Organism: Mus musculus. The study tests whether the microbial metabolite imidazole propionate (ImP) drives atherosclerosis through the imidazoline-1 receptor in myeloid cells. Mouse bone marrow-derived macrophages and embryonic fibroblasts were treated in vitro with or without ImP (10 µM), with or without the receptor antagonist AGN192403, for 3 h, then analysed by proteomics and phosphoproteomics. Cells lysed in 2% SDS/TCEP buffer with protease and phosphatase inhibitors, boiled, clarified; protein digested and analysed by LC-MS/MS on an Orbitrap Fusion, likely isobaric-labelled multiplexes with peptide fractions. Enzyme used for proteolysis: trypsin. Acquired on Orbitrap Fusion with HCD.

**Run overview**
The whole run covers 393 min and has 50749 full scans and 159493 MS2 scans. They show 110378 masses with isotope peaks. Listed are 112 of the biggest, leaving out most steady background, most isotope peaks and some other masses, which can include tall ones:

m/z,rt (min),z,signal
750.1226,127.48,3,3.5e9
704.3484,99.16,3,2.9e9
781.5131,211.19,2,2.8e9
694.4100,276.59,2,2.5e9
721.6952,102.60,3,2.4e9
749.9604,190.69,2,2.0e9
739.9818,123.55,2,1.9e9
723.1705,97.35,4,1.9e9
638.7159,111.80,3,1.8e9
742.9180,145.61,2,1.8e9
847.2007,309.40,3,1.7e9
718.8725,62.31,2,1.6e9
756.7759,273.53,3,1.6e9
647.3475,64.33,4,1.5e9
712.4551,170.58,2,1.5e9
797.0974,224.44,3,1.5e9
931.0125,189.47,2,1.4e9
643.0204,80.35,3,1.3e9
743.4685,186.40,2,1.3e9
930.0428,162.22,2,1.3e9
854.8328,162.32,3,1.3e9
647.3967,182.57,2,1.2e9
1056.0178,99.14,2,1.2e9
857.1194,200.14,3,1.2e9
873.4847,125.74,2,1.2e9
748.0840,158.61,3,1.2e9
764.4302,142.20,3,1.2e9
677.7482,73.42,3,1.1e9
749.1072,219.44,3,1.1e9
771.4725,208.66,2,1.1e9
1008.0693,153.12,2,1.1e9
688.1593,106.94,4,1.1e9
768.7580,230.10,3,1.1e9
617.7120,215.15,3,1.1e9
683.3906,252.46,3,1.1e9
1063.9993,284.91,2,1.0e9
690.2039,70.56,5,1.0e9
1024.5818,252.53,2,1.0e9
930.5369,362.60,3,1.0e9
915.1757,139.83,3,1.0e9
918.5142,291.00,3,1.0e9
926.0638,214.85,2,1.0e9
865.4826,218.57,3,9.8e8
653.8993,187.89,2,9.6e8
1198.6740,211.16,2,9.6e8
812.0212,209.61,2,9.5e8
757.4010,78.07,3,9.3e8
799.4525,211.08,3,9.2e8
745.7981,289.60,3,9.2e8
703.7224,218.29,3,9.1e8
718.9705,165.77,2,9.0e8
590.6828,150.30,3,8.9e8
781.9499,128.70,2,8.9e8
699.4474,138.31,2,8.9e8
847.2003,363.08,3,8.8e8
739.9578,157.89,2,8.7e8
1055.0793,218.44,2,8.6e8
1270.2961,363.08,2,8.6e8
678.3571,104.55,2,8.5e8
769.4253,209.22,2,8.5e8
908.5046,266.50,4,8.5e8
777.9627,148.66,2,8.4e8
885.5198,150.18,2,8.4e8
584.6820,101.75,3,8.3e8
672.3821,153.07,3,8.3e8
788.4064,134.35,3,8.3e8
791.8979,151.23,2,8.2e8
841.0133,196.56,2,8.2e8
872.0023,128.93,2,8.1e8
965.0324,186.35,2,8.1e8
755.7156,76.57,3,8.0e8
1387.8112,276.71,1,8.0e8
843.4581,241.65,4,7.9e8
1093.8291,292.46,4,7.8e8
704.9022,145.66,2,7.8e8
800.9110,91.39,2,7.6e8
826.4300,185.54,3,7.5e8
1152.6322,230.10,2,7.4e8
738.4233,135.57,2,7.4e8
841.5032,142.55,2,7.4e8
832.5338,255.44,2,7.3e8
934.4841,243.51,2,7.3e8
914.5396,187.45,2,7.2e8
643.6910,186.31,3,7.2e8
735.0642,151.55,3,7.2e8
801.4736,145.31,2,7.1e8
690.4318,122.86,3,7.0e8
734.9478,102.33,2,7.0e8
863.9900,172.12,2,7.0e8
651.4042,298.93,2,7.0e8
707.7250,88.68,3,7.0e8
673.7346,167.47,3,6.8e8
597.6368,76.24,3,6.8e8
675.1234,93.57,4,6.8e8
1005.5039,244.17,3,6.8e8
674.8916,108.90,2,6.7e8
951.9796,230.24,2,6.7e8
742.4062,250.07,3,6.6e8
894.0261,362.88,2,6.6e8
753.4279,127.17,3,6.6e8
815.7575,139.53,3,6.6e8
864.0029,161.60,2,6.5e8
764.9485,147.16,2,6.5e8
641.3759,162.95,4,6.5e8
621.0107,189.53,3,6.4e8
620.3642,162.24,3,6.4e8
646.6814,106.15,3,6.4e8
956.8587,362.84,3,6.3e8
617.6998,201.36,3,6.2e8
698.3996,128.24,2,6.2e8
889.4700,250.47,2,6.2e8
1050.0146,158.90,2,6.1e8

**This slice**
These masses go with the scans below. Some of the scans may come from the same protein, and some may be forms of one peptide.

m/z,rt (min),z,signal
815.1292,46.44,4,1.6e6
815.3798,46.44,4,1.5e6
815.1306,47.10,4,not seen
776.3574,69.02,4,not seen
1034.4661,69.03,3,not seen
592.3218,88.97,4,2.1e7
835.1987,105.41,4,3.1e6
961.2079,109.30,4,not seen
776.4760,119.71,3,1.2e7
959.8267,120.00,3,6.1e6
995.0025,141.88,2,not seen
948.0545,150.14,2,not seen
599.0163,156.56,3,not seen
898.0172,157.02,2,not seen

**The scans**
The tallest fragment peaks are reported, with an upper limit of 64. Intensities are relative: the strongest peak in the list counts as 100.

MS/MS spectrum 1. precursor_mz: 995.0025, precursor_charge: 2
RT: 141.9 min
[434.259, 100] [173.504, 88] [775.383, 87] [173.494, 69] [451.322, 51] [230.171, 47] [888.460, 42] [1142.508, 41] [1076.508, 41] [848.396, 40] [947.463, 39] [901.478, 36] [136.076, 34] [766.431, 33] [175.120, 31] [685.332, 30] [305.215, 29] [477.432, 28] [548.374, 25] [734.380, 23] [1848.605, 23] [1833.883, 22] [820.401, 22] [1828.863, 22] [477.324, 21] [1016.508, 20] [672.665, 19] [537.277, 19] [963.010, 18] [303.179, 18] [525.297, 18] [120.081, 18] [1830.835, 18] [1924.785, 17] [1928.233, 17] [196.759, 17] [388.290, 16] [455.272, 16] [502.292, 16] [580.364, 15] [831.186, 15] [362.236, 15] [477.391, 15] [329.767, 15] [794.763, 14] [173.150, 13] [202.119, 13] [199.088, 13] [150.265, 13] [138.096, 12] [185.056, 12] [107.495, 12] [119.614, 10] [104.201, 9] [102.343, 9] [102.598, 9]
Potential peptides:
1) [TMTpro]-GYC[Carbamidomethyl]YVEFGEEK[TMTpro] - firm
Protein: Spliceosome associated factor 3, U4/U6 recycling protein (Sart3, Q9JLI8)
Fragment assignments: 451.32 -> y1, 580.36 -> y2, 766.43 -> y4, 362.24 -> b1, 525.30 -> b2, 685.33 -> b3, 848.40 -> b4, 947.46 -> b5, 1076.51 -> b6, 820.40 -> a4, 120.08 -> imm(F), 136.08 -> imm(Y), 305.22 -> whole tag

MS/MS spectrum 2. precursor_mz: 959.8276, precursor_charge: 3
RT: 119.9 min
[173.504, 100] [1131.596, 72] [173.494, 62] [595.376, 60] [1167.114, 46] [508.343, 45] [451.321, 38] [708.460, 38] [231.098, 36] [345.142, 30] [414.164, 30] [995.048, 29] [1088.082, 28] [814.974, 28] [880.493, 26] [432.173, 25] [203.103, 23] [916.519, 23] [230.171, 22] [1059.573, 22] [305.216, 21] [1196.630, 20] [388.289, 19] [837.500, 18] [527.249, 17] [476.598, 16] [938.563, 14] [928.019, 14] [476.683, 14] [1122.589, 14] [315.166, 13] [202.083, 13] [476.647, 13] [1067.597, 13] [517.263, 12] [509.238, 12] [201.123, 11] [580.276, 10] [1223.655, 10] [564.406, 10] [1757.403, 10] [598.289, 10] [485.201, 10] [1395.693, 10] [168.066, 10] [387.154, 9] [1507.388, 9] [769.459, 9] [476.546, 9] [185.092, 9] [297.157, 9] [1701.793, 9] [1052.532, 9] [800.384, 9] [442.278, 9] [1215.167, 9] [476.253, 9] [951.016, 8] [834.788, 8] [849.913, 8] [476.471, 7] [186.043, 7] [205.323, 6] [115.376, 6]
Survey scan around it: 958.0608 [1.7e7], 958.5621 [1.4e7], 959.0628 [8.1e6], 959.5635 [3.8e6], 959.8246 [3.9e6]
Potential peptides:
1) TENSLASGEASAMK[TMTpro]EETELSGK[TMTpro] - firm
Protein: Spliceosome associated factor 3, U4/U6 recycling protein (Sart3, Q9JLI8)
Fragment assignments: 451.32 -> y1, 508.34 -> y2, 595.38 -> y3, 708.46 -> y4, 837.50 -> y5, 1067.60 -> y7, 1196.63 -> y8, 814.97 -> y9^2, 880.49 -> y10^2, 995.05 -> y13^2, 1059.57 -> y14^2, 1088.08 -> y15^2, 1131.60 -> y16^2, 1167.11 -> y17^2, 1223.66 -> y18^2, 231.10 -> b2, 345.14 -> b3, 432.17 -> b4, 951.02 -> y12-NH3^2, 1122.59 -> y16-H2O^2, 414.16 -> b4-H2O, 527.25 -> b5-H2O, 598.29 -> b6-H2O, 203.10 -> a2, 201.12 -> internal SL, 202.08 -> internal NS, 297.16 -> internal NSL-H2O, 315.17 -> internal NSL, 305.22 -> whole tag

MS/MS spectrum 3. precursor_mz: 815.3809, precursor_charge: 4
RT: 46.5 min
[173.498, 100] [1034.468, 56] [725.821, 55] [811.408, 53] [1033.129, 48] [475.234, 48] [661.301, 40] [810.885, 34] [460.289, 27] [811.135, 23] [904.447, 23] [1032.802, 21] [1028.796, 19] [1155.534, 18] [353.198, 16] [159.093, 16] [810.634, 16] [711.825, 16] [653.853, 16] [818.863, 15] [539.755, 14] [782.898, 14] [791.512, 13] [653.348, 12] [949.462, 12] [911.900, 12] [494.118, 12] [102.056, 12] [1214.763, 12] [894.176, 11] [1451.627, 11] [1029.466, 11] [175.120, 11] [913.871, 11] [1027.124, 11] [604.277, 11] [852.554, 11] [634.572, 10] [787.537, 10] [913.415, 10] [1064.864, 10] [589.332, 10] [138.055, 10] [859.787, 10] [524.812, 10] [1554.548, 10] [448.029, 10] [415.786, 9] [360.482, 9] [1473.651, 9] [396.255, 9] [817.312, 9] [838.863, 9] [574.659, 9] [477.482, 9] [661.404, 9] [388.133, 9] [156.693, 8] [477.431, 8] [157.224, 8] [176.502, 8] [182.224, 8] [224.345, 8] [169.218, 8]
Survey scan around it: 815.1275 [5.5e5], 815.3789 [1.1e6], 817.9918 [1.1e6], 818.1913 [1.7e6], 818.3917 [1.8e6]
Potential peptides:
1) [TMTpro]-REDEDEENEWGEEEEEQPSK[TMTpro]R isolated at M+1 - firm
Protein: Spliceosome associated factor 3, U4/U6 recycling protein (Sart3, Q9JLI8)
Fragment assignments: 175.12 -> y1, 791.51 -> y4, 396.26 -> y4^2, 460.29 -> y5^2, 524.81 -> y6^2, 589.33 -> y7^2, 653.85 -> y8^2, 782.90 -> y10^2, 811.41 -> y11^2, 904.45 -> y12^2, 353.20 -> b3^2, 949.46 -> b5, 475.23 -> b5^2, 539.76 -> b6^2, 604.28 -> b7^2, 661.30 -> b8^2, 725.82 -> b9^2, 818.86 -> b10^2, 911.90 -> b12^2, 838.86 -> b11-NH3^2, 810.63 -> prec-H2O^4, 810.89 -> prec-NH3^4, 102.06 -> imm(E), 159.09 -> imm(W), 811.14 -> prec-NH3^4+i

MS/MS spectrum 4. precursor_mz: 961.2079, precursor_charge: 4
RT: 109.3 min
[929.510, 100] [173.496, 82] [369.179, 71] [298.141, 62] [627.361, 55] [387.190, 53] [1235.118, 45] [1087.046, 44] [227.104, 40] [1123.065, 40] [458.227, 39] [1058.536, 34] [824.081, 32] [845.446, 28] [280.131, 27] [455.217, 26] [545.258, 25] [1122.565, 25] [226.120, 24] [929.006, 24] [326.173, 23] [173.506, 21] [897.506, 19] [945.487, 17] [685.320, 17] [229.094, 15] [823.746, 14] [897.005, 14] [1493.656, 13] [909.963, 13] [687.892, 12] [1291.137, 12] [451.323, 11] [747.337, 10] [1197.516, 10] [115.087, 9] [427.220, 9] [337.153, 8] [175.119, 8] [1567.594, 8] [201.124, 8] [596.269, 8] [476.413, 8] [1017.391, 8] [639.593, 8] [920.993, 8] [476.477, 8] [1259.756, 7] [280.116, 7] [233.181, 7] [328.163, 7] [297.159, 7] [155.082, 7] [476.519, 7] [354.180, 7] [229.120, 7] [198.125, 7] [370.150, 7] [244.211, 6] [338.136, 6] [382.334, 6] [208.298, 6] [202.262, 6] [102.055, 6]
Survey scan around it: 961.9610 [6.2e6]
Potential peptides:
1) [Acetyl]-ATTAASSASEPEVEPQAGPEAEGEEDEAK[TMTpro]PAGVQR - good
Protein: Spliceosome associated factor 3, U4/U6 recycling protein (Sart3, Q9JLI8)
Fragment assignments: 175.12 -> y1, 627.36 -> y6, 1259.76 -> y9, 687.89 -> y10^2, 845.45 -> y13^2, 909.96 -> y14^2, 945.49 -> y15^2, 1058.54 -> y17^2, 1087.05 -> y18^2, 1122.57 -> y19^2, 1235.12 -> y21^2, 823.75 -> y21^3, 387.19 -> b4, 458.23 -> b5, 545.26 -> b6, 1291.14 -> y22-NH3^2, 298.14 -> b3-H2O, 369.18 -> b4-H2O, 685.32 -> b8-H2O, 155.08 -> internal GP, 198.13 -> internal PQ-CO, 201.12 -> internal EV-CO, 226.12 -> internal PQ, 227.10 -> internal EP, 229.12 -> internal EV, 297.16 -> internal PQA, 326.17 -> internal PEV, 354.18 -> internal PQAG, 455.22 -> internal EPEV, 102.06 -> imm(E), 824.08 -> y21^3+i, 1123.07 -> y19^2+i

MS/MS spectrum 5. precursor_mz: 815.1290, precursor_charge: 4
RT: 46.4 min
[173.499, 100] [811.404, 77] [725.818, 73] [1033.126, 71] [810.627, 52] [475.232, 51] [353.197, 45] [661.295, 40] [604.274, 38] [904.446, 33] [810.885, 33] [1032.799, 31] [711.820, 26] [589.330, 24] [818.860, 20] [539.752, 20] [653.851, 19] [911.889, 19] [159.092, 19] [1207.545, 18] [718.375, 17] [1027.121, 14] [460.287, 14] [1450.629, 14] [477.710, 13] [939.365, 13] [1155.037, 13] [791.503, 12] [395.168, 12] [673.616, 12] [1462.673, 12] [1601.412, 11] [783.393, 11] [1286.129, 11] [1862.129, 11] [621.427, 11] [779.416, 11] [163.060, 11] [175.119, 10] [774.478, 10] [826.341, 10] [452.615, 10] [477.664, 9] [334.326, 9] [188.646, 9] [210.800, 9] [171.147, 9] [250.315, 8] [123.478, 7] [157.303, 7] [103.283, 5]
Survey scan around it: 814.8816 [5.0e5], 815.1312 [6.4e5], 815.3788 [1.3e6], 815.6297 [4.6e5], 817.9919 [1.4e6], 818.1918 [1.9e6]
Potential peptides:
1) [TMTpro]-REDEDEENEWGEEEEEQPSK[TMTpro]R - firm
Protein: Spliceosome associated factor 3, U4/U6 recycling protein (Sart3, Q9JLI8)
Fragment assignments: 175.12 -> y1, 791.50 -> y4, 460.29 -> y5^2, 589.33 -> y7^2, 653.85 -> y8^2, 718.38 -> y9^2, 811.40 -> y11^2, 904.45 -> y12^2, 1155.04 -> y16^2, 353.20 -> b3^2, 475.23 -> b5^2, 539.75 -> b6^2, 1207.55 -> b7, 604.27 -> b7^2, 661.30 -> b8^2, 1450.63 -> b9, 725.82 -> b9^2, 818.86 -> b10^2, 911.89 -> b12^2, 774.48 -> y4-NH3, 810.63 -> prec-H2O^4, 159.09 -> imm(W), 810.89 -> prec-H2O^4+i

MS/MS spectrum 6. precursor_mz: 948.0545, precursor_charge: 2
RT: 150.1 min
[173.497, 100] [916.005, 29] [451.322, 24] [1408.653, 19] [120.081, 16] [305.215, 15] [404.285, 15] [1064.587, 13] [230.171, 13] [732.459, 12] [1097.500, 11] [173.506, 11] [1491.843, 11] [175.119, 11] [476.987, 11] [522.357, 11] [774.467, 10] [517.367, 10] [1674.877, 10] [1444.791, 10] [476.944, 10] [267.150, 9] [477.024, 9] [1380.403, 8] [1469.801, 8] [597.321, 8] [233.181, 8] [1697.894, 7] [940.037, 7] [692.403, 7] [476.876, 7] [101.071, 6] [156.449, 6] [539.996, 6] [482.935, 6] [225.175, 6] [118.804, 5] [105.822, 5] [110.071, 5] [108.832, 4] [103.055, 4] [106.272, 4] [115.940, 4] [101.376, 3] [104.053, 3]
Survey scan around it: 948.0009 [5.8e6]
Potential peptides:
1) [TMTpro]-VLSGAVAAEAAEAK[TMTpro] - good
Protein: Spliceosome associated factor 3, U4/U6 recycling protein (Sart3, Q9JLI8)
Fragment assignments: 451.32 -> y1, 522.36 -> y2, 1064.59 -> y8, 1491.84 -> y13, 404.29 -> b1, 517.37 -> b2, 732.46 -> b5, 1444.79 -> b13, 305.22 -> whole tag

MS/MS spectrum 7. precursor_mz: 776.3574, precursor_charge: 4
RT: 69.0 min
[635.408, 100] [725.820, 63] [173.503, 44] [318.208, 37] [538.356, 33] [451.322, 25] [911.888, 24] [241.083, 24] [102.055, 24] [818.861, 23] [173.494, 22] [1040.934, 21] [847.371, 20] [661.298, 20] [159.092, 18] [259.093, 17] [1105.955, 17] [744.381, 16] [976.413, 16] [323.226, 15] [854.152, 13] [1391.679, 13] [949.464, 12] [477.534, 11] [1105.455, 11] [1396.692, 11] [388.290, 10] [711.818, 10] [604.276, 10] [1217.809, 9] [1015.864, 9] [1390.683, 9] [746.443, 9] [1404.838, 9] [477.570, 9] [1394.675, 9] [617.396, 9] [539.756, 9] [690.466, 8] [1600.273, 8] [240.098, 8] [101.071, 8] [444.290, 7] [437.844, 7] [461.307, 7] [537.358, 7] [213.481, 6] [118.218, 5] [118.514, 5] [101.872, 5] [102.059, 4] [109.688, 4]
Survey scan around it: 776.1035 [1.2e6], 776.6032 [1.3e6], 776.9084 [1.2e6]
Potential peptides:
1) [TMTpro]-REDEDEENEWGEEEEEQPSK[TMTpro] isolated at M+1 - firm
Protein: Spliceosome associated factor 3, U4/U6 recycling protein (Sart3, Q9JLI8)
Fragment assignments: 451.32 -> y1, 538.36 -> y2, 635.41 -> y3, 318.21 -> y3^2, 949.46 -> b5, 539.76 -> b6^2, 604.28 -> b7^2, 661.30 -> b8^2, 725.82 -> b9^2, 818.86 -> b10^2, 847.37 -> b11^2, 911.89 -> b12^2, 976.41 -> b13^2, 1040.93 -> b14^2, 1105.46 -> b15^2, 617.40 -> y3-H2O, 746.44 -> y4-NH3, 1390.68 -> y9-H2O, 241.08 -> internal EE-H2O, 259.09 -> internal EE, 101.07 -> imm(Q), 102.06 -> imm(E), 159.09 -> imm(W), 1105.96 -> b15^2+i, 1391.68 -> y9-H2O+i

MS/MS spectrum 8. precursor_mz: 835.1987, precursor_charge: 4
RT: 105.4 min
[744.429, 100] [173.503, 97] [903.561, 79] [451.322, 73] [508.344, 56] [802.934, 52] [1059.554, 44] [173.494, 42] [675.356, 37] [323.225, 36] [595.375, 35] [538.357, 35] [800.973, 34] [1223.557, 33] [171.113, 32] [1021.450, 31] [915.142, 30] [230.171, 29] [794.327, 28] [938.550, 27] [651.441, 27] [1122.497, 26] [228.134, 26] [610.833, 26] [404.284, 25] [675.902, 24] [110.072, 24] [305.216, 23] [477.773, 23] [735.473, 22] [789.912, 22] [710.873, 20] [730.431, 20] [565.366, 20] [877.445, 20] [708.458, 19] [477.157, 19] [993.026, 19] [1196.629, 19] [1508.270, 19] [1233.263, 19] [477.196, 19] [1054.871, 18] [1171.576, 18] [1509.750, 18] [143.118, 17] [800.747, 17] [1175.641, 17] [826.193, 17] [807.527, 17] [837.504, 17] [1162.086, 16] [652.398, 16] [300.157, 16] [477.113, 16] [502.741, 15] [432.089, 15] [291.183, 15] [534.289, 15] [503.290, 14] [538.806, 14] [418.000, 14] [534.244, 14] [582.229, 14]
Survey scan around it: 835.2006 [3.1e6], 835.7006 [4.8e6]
Relative to scan 2, this peptide measures about 460.30 Da heavier. Shared peaks include scan 2's y1, y2, y3, y4, y5 and y8.
Potential peptides:
1) [TMTpro]-RTENSLASGEASAMK[TMTpro]EETELSGK[TMTpro] - firm
Protein: Spliceosome associated factor 3, U4/U6 recycling protein (Sart3, Q9JLI8)
Fragment assignments: 451.32 -> y1, 508.34 -> y2, 595.38 -> y3, 708.46 -> y4, 837.50 -> y5, 938.55 -> y6, 1196.63 -> y8, 503.29 -> b6^2, 538.81 -> b7^2, 610.83 -> b9^2, 675.36 -> b10^2, 710.87 -> b11^2, 789.91 -> b13^2, 800.75 -> b17^3, 877.45 -> b19^3, 915.14 -> b20^3, 305.22 -> whole tag

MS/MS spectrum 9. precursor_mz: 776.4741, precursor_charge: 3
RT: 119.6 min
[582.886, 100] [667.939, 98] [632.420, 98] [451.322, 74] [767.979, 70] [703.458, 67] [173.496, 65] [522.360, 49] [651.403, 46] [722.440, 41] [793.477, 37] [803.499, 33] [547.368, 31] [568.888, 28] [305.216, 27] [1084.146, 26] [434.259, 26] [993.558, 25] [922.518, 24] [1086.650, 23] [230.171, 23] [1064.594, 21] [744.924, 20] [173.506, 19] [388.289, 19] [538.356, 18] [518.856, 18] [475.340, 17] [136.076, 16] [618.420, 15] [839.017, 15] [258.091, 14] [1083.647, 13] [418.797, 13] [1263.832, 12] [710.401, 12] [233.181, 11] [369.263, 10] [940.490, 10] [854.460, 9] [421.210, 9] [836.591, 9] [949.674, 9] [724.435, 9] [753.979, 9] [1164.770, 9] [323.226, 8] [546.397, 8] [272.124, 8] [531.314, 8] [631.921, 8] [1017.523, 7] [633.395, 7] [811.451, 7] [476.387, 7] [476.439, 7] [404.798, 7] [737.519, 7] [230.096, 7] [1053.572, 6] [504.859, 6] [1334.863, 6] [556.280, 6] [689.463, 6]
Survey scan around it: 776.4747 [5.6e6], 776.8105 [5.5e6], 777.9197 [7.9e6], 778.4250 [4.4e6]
Against scan 6, the neutral mass is about 432.31 Da heavier. The peaks in common include scan 6's y1, y2 and y8. Moved by the same mass: that scan's b1 to 836.59 (b2 here), b2 to 949.67 (b3 here), b5 to 1164.77 (b6 here).
Potential peptides:
1) [TMTpro]-K[TMTpro]VLSGAVAAEAAEAK[TMTpro] - firm
Protein: Spliceosome associated factor 3, U4/U6 recycling protein (Sart3, Q9JLI8)
Fragment assignments: 451.32 -> y1, 522.36 -> y2, 651.40 -> y3, 722.44 -> y4, 793.48 -> y5, 922.52 -> y6, 993.56 -> y7, 1064.59 -> y8, 737.52 -> b1, 369.26 -> b1^2, 836.59 -> b2, 418.80 -> b2^2, 949.67 -> b3, 475.34 -> b3^2, 518.86 -> b4^2, 547.37 -> b5^2, 1164.77 -> b6, 582.89 -> b6^2, 1263.83 -> b7, 632.42 -> b7^2, 1334.86 -> b8, 667.94 -> b8^2, 703.46 -> b9^2, 767.98 -> b10^2, 803.50 -> b11^2, 839.02 -> b12^2, 633.40 -> y3-H2O, 272.12 -> internal AAE, 305.22 -> whole tag

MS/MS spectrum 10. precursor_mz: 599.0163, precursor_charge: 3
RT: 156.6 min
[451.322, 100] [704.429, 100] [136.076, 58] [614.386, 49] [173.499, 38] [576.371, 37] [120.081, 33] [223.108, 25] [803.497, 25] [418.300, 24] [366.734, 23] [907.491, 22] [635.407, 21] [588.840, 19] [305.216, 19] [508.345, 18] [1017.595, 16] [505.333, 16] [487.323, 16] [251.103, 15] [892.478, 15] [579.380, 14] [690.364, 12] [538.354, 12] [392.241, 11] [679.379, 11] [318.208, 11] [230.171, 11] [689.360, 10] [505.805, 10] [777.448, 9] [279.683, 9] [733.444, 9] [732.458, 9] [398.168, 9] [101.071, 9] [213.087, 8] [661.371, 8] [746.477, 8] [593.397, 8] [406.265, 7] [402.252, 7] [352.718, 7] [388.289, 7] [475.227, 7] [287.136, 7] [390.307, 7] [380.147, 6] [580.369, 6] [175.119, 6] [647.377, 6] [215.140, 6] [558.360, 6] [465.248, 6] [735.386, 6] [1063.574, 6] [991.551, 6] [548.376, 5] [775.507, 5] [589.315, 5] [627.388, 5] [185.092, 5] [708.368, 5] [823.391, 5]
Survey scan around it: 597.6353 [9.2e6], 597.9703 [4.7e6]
Potential peptides:
1) [TMTpro]-C[Carbamidomethyl]LTIDVGPPSK[TMTpro] - good
Protein: Spliceosome associated factor 3, U4/U6 recycling protein (Sart3, Q9JLI8)
Fragment assignments: 451.32 -> y1, 538.35 -> y2, 635.41 -> y3, 318.21 -> y3^2, 732.46 -> y4, 366.73 -> y4^2, 465.25 -> b1, 679.38 -> b3, 907.49 -> b5, 1063.57 -> b7, 661.37 -> b3-H2O, 305.22 -> whole tag
Likely interfering peptide: [TMTpro]-ISAQVVDYYK[TMTpro] (3+, m/z 598.68): 505.33 -> b2, 576.37 -> b3, 614.39 -> y2, 704.43 -> b4, 777.45 -> y3, 803.50 -> b5, 892.48 -> y4, 991.55 -> y5, 1017.60 -> b7

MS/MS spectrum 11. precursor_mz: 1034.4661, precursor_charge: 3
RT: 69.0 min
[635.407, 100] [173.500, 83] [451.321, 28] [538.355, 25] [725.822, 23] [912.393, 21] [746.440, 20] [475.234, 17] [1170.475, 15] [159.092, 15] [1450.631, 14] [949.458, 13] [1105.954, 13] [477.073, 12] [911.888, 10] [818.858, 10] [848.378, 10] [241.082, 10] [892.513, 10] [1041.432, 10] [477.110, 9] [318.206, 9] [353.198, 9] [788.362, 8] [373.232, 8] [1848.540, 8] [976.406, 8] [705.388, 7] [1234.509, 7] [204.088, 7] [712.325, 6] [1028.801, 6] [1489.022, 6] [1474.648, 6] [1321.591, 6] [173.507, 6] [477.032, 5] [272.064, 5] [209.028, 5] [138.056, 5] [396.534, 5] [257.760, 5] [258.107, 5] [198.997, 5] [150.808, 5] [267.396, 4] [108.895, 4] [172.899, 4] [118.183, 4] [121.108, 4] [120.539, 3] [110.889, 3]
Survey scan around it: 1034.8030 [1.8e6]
Relative to scan 5, this peptide measures about 156.11 Da lighter. Shared peaks include scan 5's b3^2, b5^2, b9, b9^2, b10^2 and b12^2. Moved by the same mass: scan 5's y4 to 635.41 (y3 here).
Potential peptides:
1) [TMTpro]-REDEDEENEWGEEEEEQPSK[TMTpro] - firm
Protein: Spliceosome associated factor 3, U4/U6 recycling protein (Sart3, Q9JLI8)
Fragment assignments: 451.32 -> y1, 538.36 -> y2, 635.41 -> y3, 318.21 -> y3^2, 892.51 -> y5, 705.39 -> b3, 353.20 -> b3^2, 949.46 -> b5, 475.23 -> b5^2, 1321.59 -> b8, 1450.63 -> b9, 725.82 -> b9^2, 818.86 -> b10^2, 911.89 -> b12^2, 976.41 -> b13^2, 746.44 -> y4-NH3, 373.23 -> y4-H2O^2, 1028.80 -> prec-NH3^3, 258.11 -> internal EQ, 159.09 -> imm(W), 912.39 -> b12^2+i

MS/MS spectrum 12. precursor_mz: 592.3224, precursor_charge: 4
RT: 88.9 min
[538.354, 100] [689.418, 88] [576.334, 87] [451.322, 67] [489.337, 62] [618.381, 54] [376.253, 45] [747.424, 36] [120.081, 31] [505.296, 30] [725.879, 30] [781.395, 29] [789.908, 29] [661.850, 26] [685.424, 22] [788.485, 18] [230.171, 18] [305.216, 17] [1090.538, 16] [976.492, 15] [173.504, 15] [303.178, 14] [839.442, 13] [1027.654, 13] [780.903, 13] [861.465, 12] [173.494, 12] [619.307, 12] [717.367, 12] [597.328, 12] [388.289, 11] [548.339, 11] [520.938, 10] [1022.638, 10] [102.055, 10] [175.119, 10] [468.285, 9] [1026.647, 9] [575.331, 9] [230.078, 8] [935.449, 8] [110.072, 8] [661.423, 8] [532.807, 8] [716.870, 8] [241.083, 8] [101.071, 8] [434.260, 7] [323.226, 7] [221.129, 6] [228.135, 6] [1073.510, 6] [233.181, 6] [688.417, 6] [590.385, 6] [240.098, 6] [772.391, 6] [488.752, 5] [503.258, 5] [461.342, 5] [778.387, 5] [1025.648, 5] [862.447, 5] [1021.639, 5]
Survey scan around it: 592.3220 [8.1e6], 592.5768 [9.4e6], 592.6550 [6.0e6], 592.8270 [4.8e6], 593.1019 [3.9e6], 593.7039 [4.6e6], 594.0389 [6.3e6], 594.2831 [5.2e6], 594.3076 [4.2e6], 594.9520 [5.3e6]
Potential peptides:
1) [TMTpro]-EAALVQQEEEK[TMTpro]AEQR - good
Protein: Spliceosome associated factor 3, U4/U6 recycling protein (Sart3, Q9JLI8)
Fragment assignments: 175.12 -> y1, 303.18 -> y2, 503.26 -> y4, 468.29 -> y5^2, 532.81 -> y6^2, 597.33 -> y7^2, 661.85 -> y8^2, 725.88 -> y9^2, 789.91 -> y10^2, 839.44 -> y11^2, 434.26 -> b1, 505.30 -> b2, 576.33 -> b3, 689.42 -> b4, 788.49 -> b5, 716.87 -> y9-H2O^2, 717.37 -> y9-NH3^2, 780.90 -> y10-H2O^2, 781.40 -> y10-NH3^2, 548.34 -> a3, 661.42 -> a4, 101.07 -> imm(Q), 102.06 -> imm(E), 305.22 -> whole tag

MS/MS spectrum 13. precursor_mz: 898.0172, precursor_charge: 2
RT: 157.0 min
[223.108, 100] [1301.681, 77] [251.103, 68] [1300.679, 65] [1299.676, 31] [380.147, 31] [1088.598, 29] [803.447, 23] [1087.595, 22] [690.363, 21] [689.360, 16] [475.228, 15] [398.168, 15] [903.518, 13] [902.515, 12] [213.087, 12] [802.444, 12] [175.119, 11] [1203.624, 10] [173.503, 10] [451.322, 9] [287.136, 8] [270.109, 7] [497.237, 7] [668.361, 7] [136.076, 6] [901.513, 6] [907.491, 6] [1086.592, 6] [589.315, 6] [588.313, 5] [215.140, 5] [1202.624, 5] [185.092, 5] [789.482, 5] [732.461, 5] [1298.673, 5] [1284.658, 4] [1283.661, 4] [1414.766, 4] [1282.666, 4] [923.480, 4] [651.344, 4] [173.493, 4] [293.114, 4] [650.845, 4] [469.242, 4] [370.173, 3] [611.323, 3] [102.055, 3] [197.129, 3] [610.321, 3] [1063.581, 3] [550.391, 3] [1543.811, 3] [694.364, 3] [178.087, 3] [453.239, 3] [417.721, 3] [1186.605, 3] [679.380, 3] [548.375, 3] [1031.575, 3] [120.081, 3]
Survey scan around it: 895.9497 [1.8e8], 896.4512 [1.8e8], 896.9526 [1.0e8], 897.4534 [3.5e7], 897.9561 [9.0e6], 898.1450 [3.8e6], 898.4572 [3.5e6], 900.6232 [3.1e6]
Same neutral mass as scan 10, at another charge and at about the same time. The peaks in common include scan 10's b3, b5, b7, y1 and y4.
Potential peptides:
1) [TMTpro]-C[Carbamidomethyl]LTIDVGPPSK[TMTpro] - good
Protein: Spliceosome associated factor 3, U4/U6 recycling protein (Sart3, Q9JLI8)
Fragment assignments: 451.32 -> y1, 732.46 -> y4, 789.48 -> y5, 679.38 -> b3, 907.49 -> b5, 1063.58 -> b7

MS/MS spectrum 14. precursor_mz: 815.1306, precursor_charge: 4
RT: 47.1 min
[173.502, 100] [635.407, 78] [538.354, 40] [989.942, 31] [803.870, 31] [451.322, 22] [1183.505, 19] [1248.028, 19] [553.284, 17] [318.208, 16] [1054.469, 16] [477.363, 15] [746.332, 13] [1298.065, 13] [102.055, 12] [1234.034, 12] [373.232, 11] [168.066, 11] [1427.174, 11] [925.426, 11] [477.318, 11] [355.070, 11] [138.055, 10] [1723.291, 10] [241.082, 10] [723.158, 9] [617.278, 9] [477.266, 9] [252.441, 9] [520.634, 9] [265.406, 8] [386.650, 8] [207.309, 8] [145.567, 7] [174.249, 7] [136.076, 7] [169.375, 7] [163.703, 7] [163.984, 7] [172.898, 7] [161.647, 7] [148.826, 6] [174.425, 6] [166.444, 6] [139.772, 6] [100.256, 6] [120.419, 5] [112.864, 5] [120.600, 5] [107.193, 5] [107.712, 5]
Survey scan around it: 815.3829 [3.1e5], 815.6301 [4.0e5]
Against scan 11, this peptide measures about 156.12 Da heavier. Shared peaks include that scan's y1, y2, y3 and y3^2. Moved by the same mass, divided by the ion's charge: scan 11's b5^2 to 553.28 (b6^2 here), b9^2 to 803.87 (b10^2 here), b12^2 to 989.94 (b13^2 here), b13^2 to 1054.47 (b14^2 here).
Potential peptides:
1) [TMTpro]-RREDEDEENEWGEEEEEQPSK[TMTpro] - firm
Protein: Spliceosome associated factor 3, U4/U6 recycling protein (Sart3, Q9JLI8)
Fragment assignments: 451.32 -> y1, 538.35 -> y2, 635.41 -> y3, 318.21 -> y3^2, 553.28 -> b6^2, 803.87 -> b10^2, 925.43 -> b12^2, 617.28 -> b12^3, 989.94 -> b13^2, 1054.47 -> b14^2, 746.33 -> b15^3, 1183.51 -> b16^2, 1248.03 -> b17^2, 373.23 -> y4-H2O^2, 102.06 -> imm(E)

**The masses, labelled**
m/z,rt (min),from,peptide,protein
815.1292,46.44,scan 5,[TMTpro]-REDEDEENEWGEEEEEQPSK[TMTpro]R,Sart3
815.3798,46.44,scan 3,[TMTpro]-REDEDEENEWGEEEEEQPSK[TMTpro]R isolated at M+1,Sart3
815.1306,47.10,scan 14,[TMTpro]-RREDEDEENEWGEEEEEQPSK[TMTpro],Sart3
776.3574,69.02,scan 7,[TMTpro]-REDEDEENEWGEEEEEQPSK[TMTpro] isolated at M+1,Sart3
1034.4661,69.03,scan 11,[TMTpro]-REDEDEENEWGEEEEEQPSK[TMTpro],Sart3
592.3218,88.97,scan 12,[TMTpro]-EAALVQQEEEK[TMTpro]AEQR,Sart3
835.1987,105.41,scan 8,[TMTpro]-RTENSLASGEASAMK[TMTpro]EETELSGK[TMTpro],Sart3
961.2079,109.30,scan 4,[Acetyl]-ATTAASSASEPEVEPQAGPEAEGEEDEAK[TMTpro]PAGVQR,Sart3
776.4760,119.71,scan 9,[TMTpro]-K[TMTpro]VLSGAVAAEAAEAK[TMTpro],Sart3
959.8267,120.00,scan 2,TENSLASGEASAMK[TMTpro]EETELSGK[TMTpro],Sart3
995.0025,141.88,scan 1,[TMTpro]-GYC[Carbamidomethyl]YVEFGEEK[TMTpro],Sart3
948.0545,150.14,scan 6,[TMTpro]-VLSGAVAAEAAEAK[TMTpro],Sart3
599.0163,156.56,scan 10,[TMTpro]-C[Carbamidomethyl]LTIDVGPPSK[TMTpro],Sart3
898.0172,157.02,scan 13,[TMTpro]-C[Carbamidomethyl]LTIDVGPPSK[TMTpro],Sart3

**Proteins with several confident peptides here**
- Scans 1, 2, 3, 4, 5, 6, 7, 8, 9, 10, 11, 12, 13 and 14: 11 peptides of Spliceosome associated factor 3, U4/U6 recycling protein (Sart3, Q9JLI8). These scans cover residues 2-51, 588-602, 624-645, 647-680 and 747-757 of its 962 residues.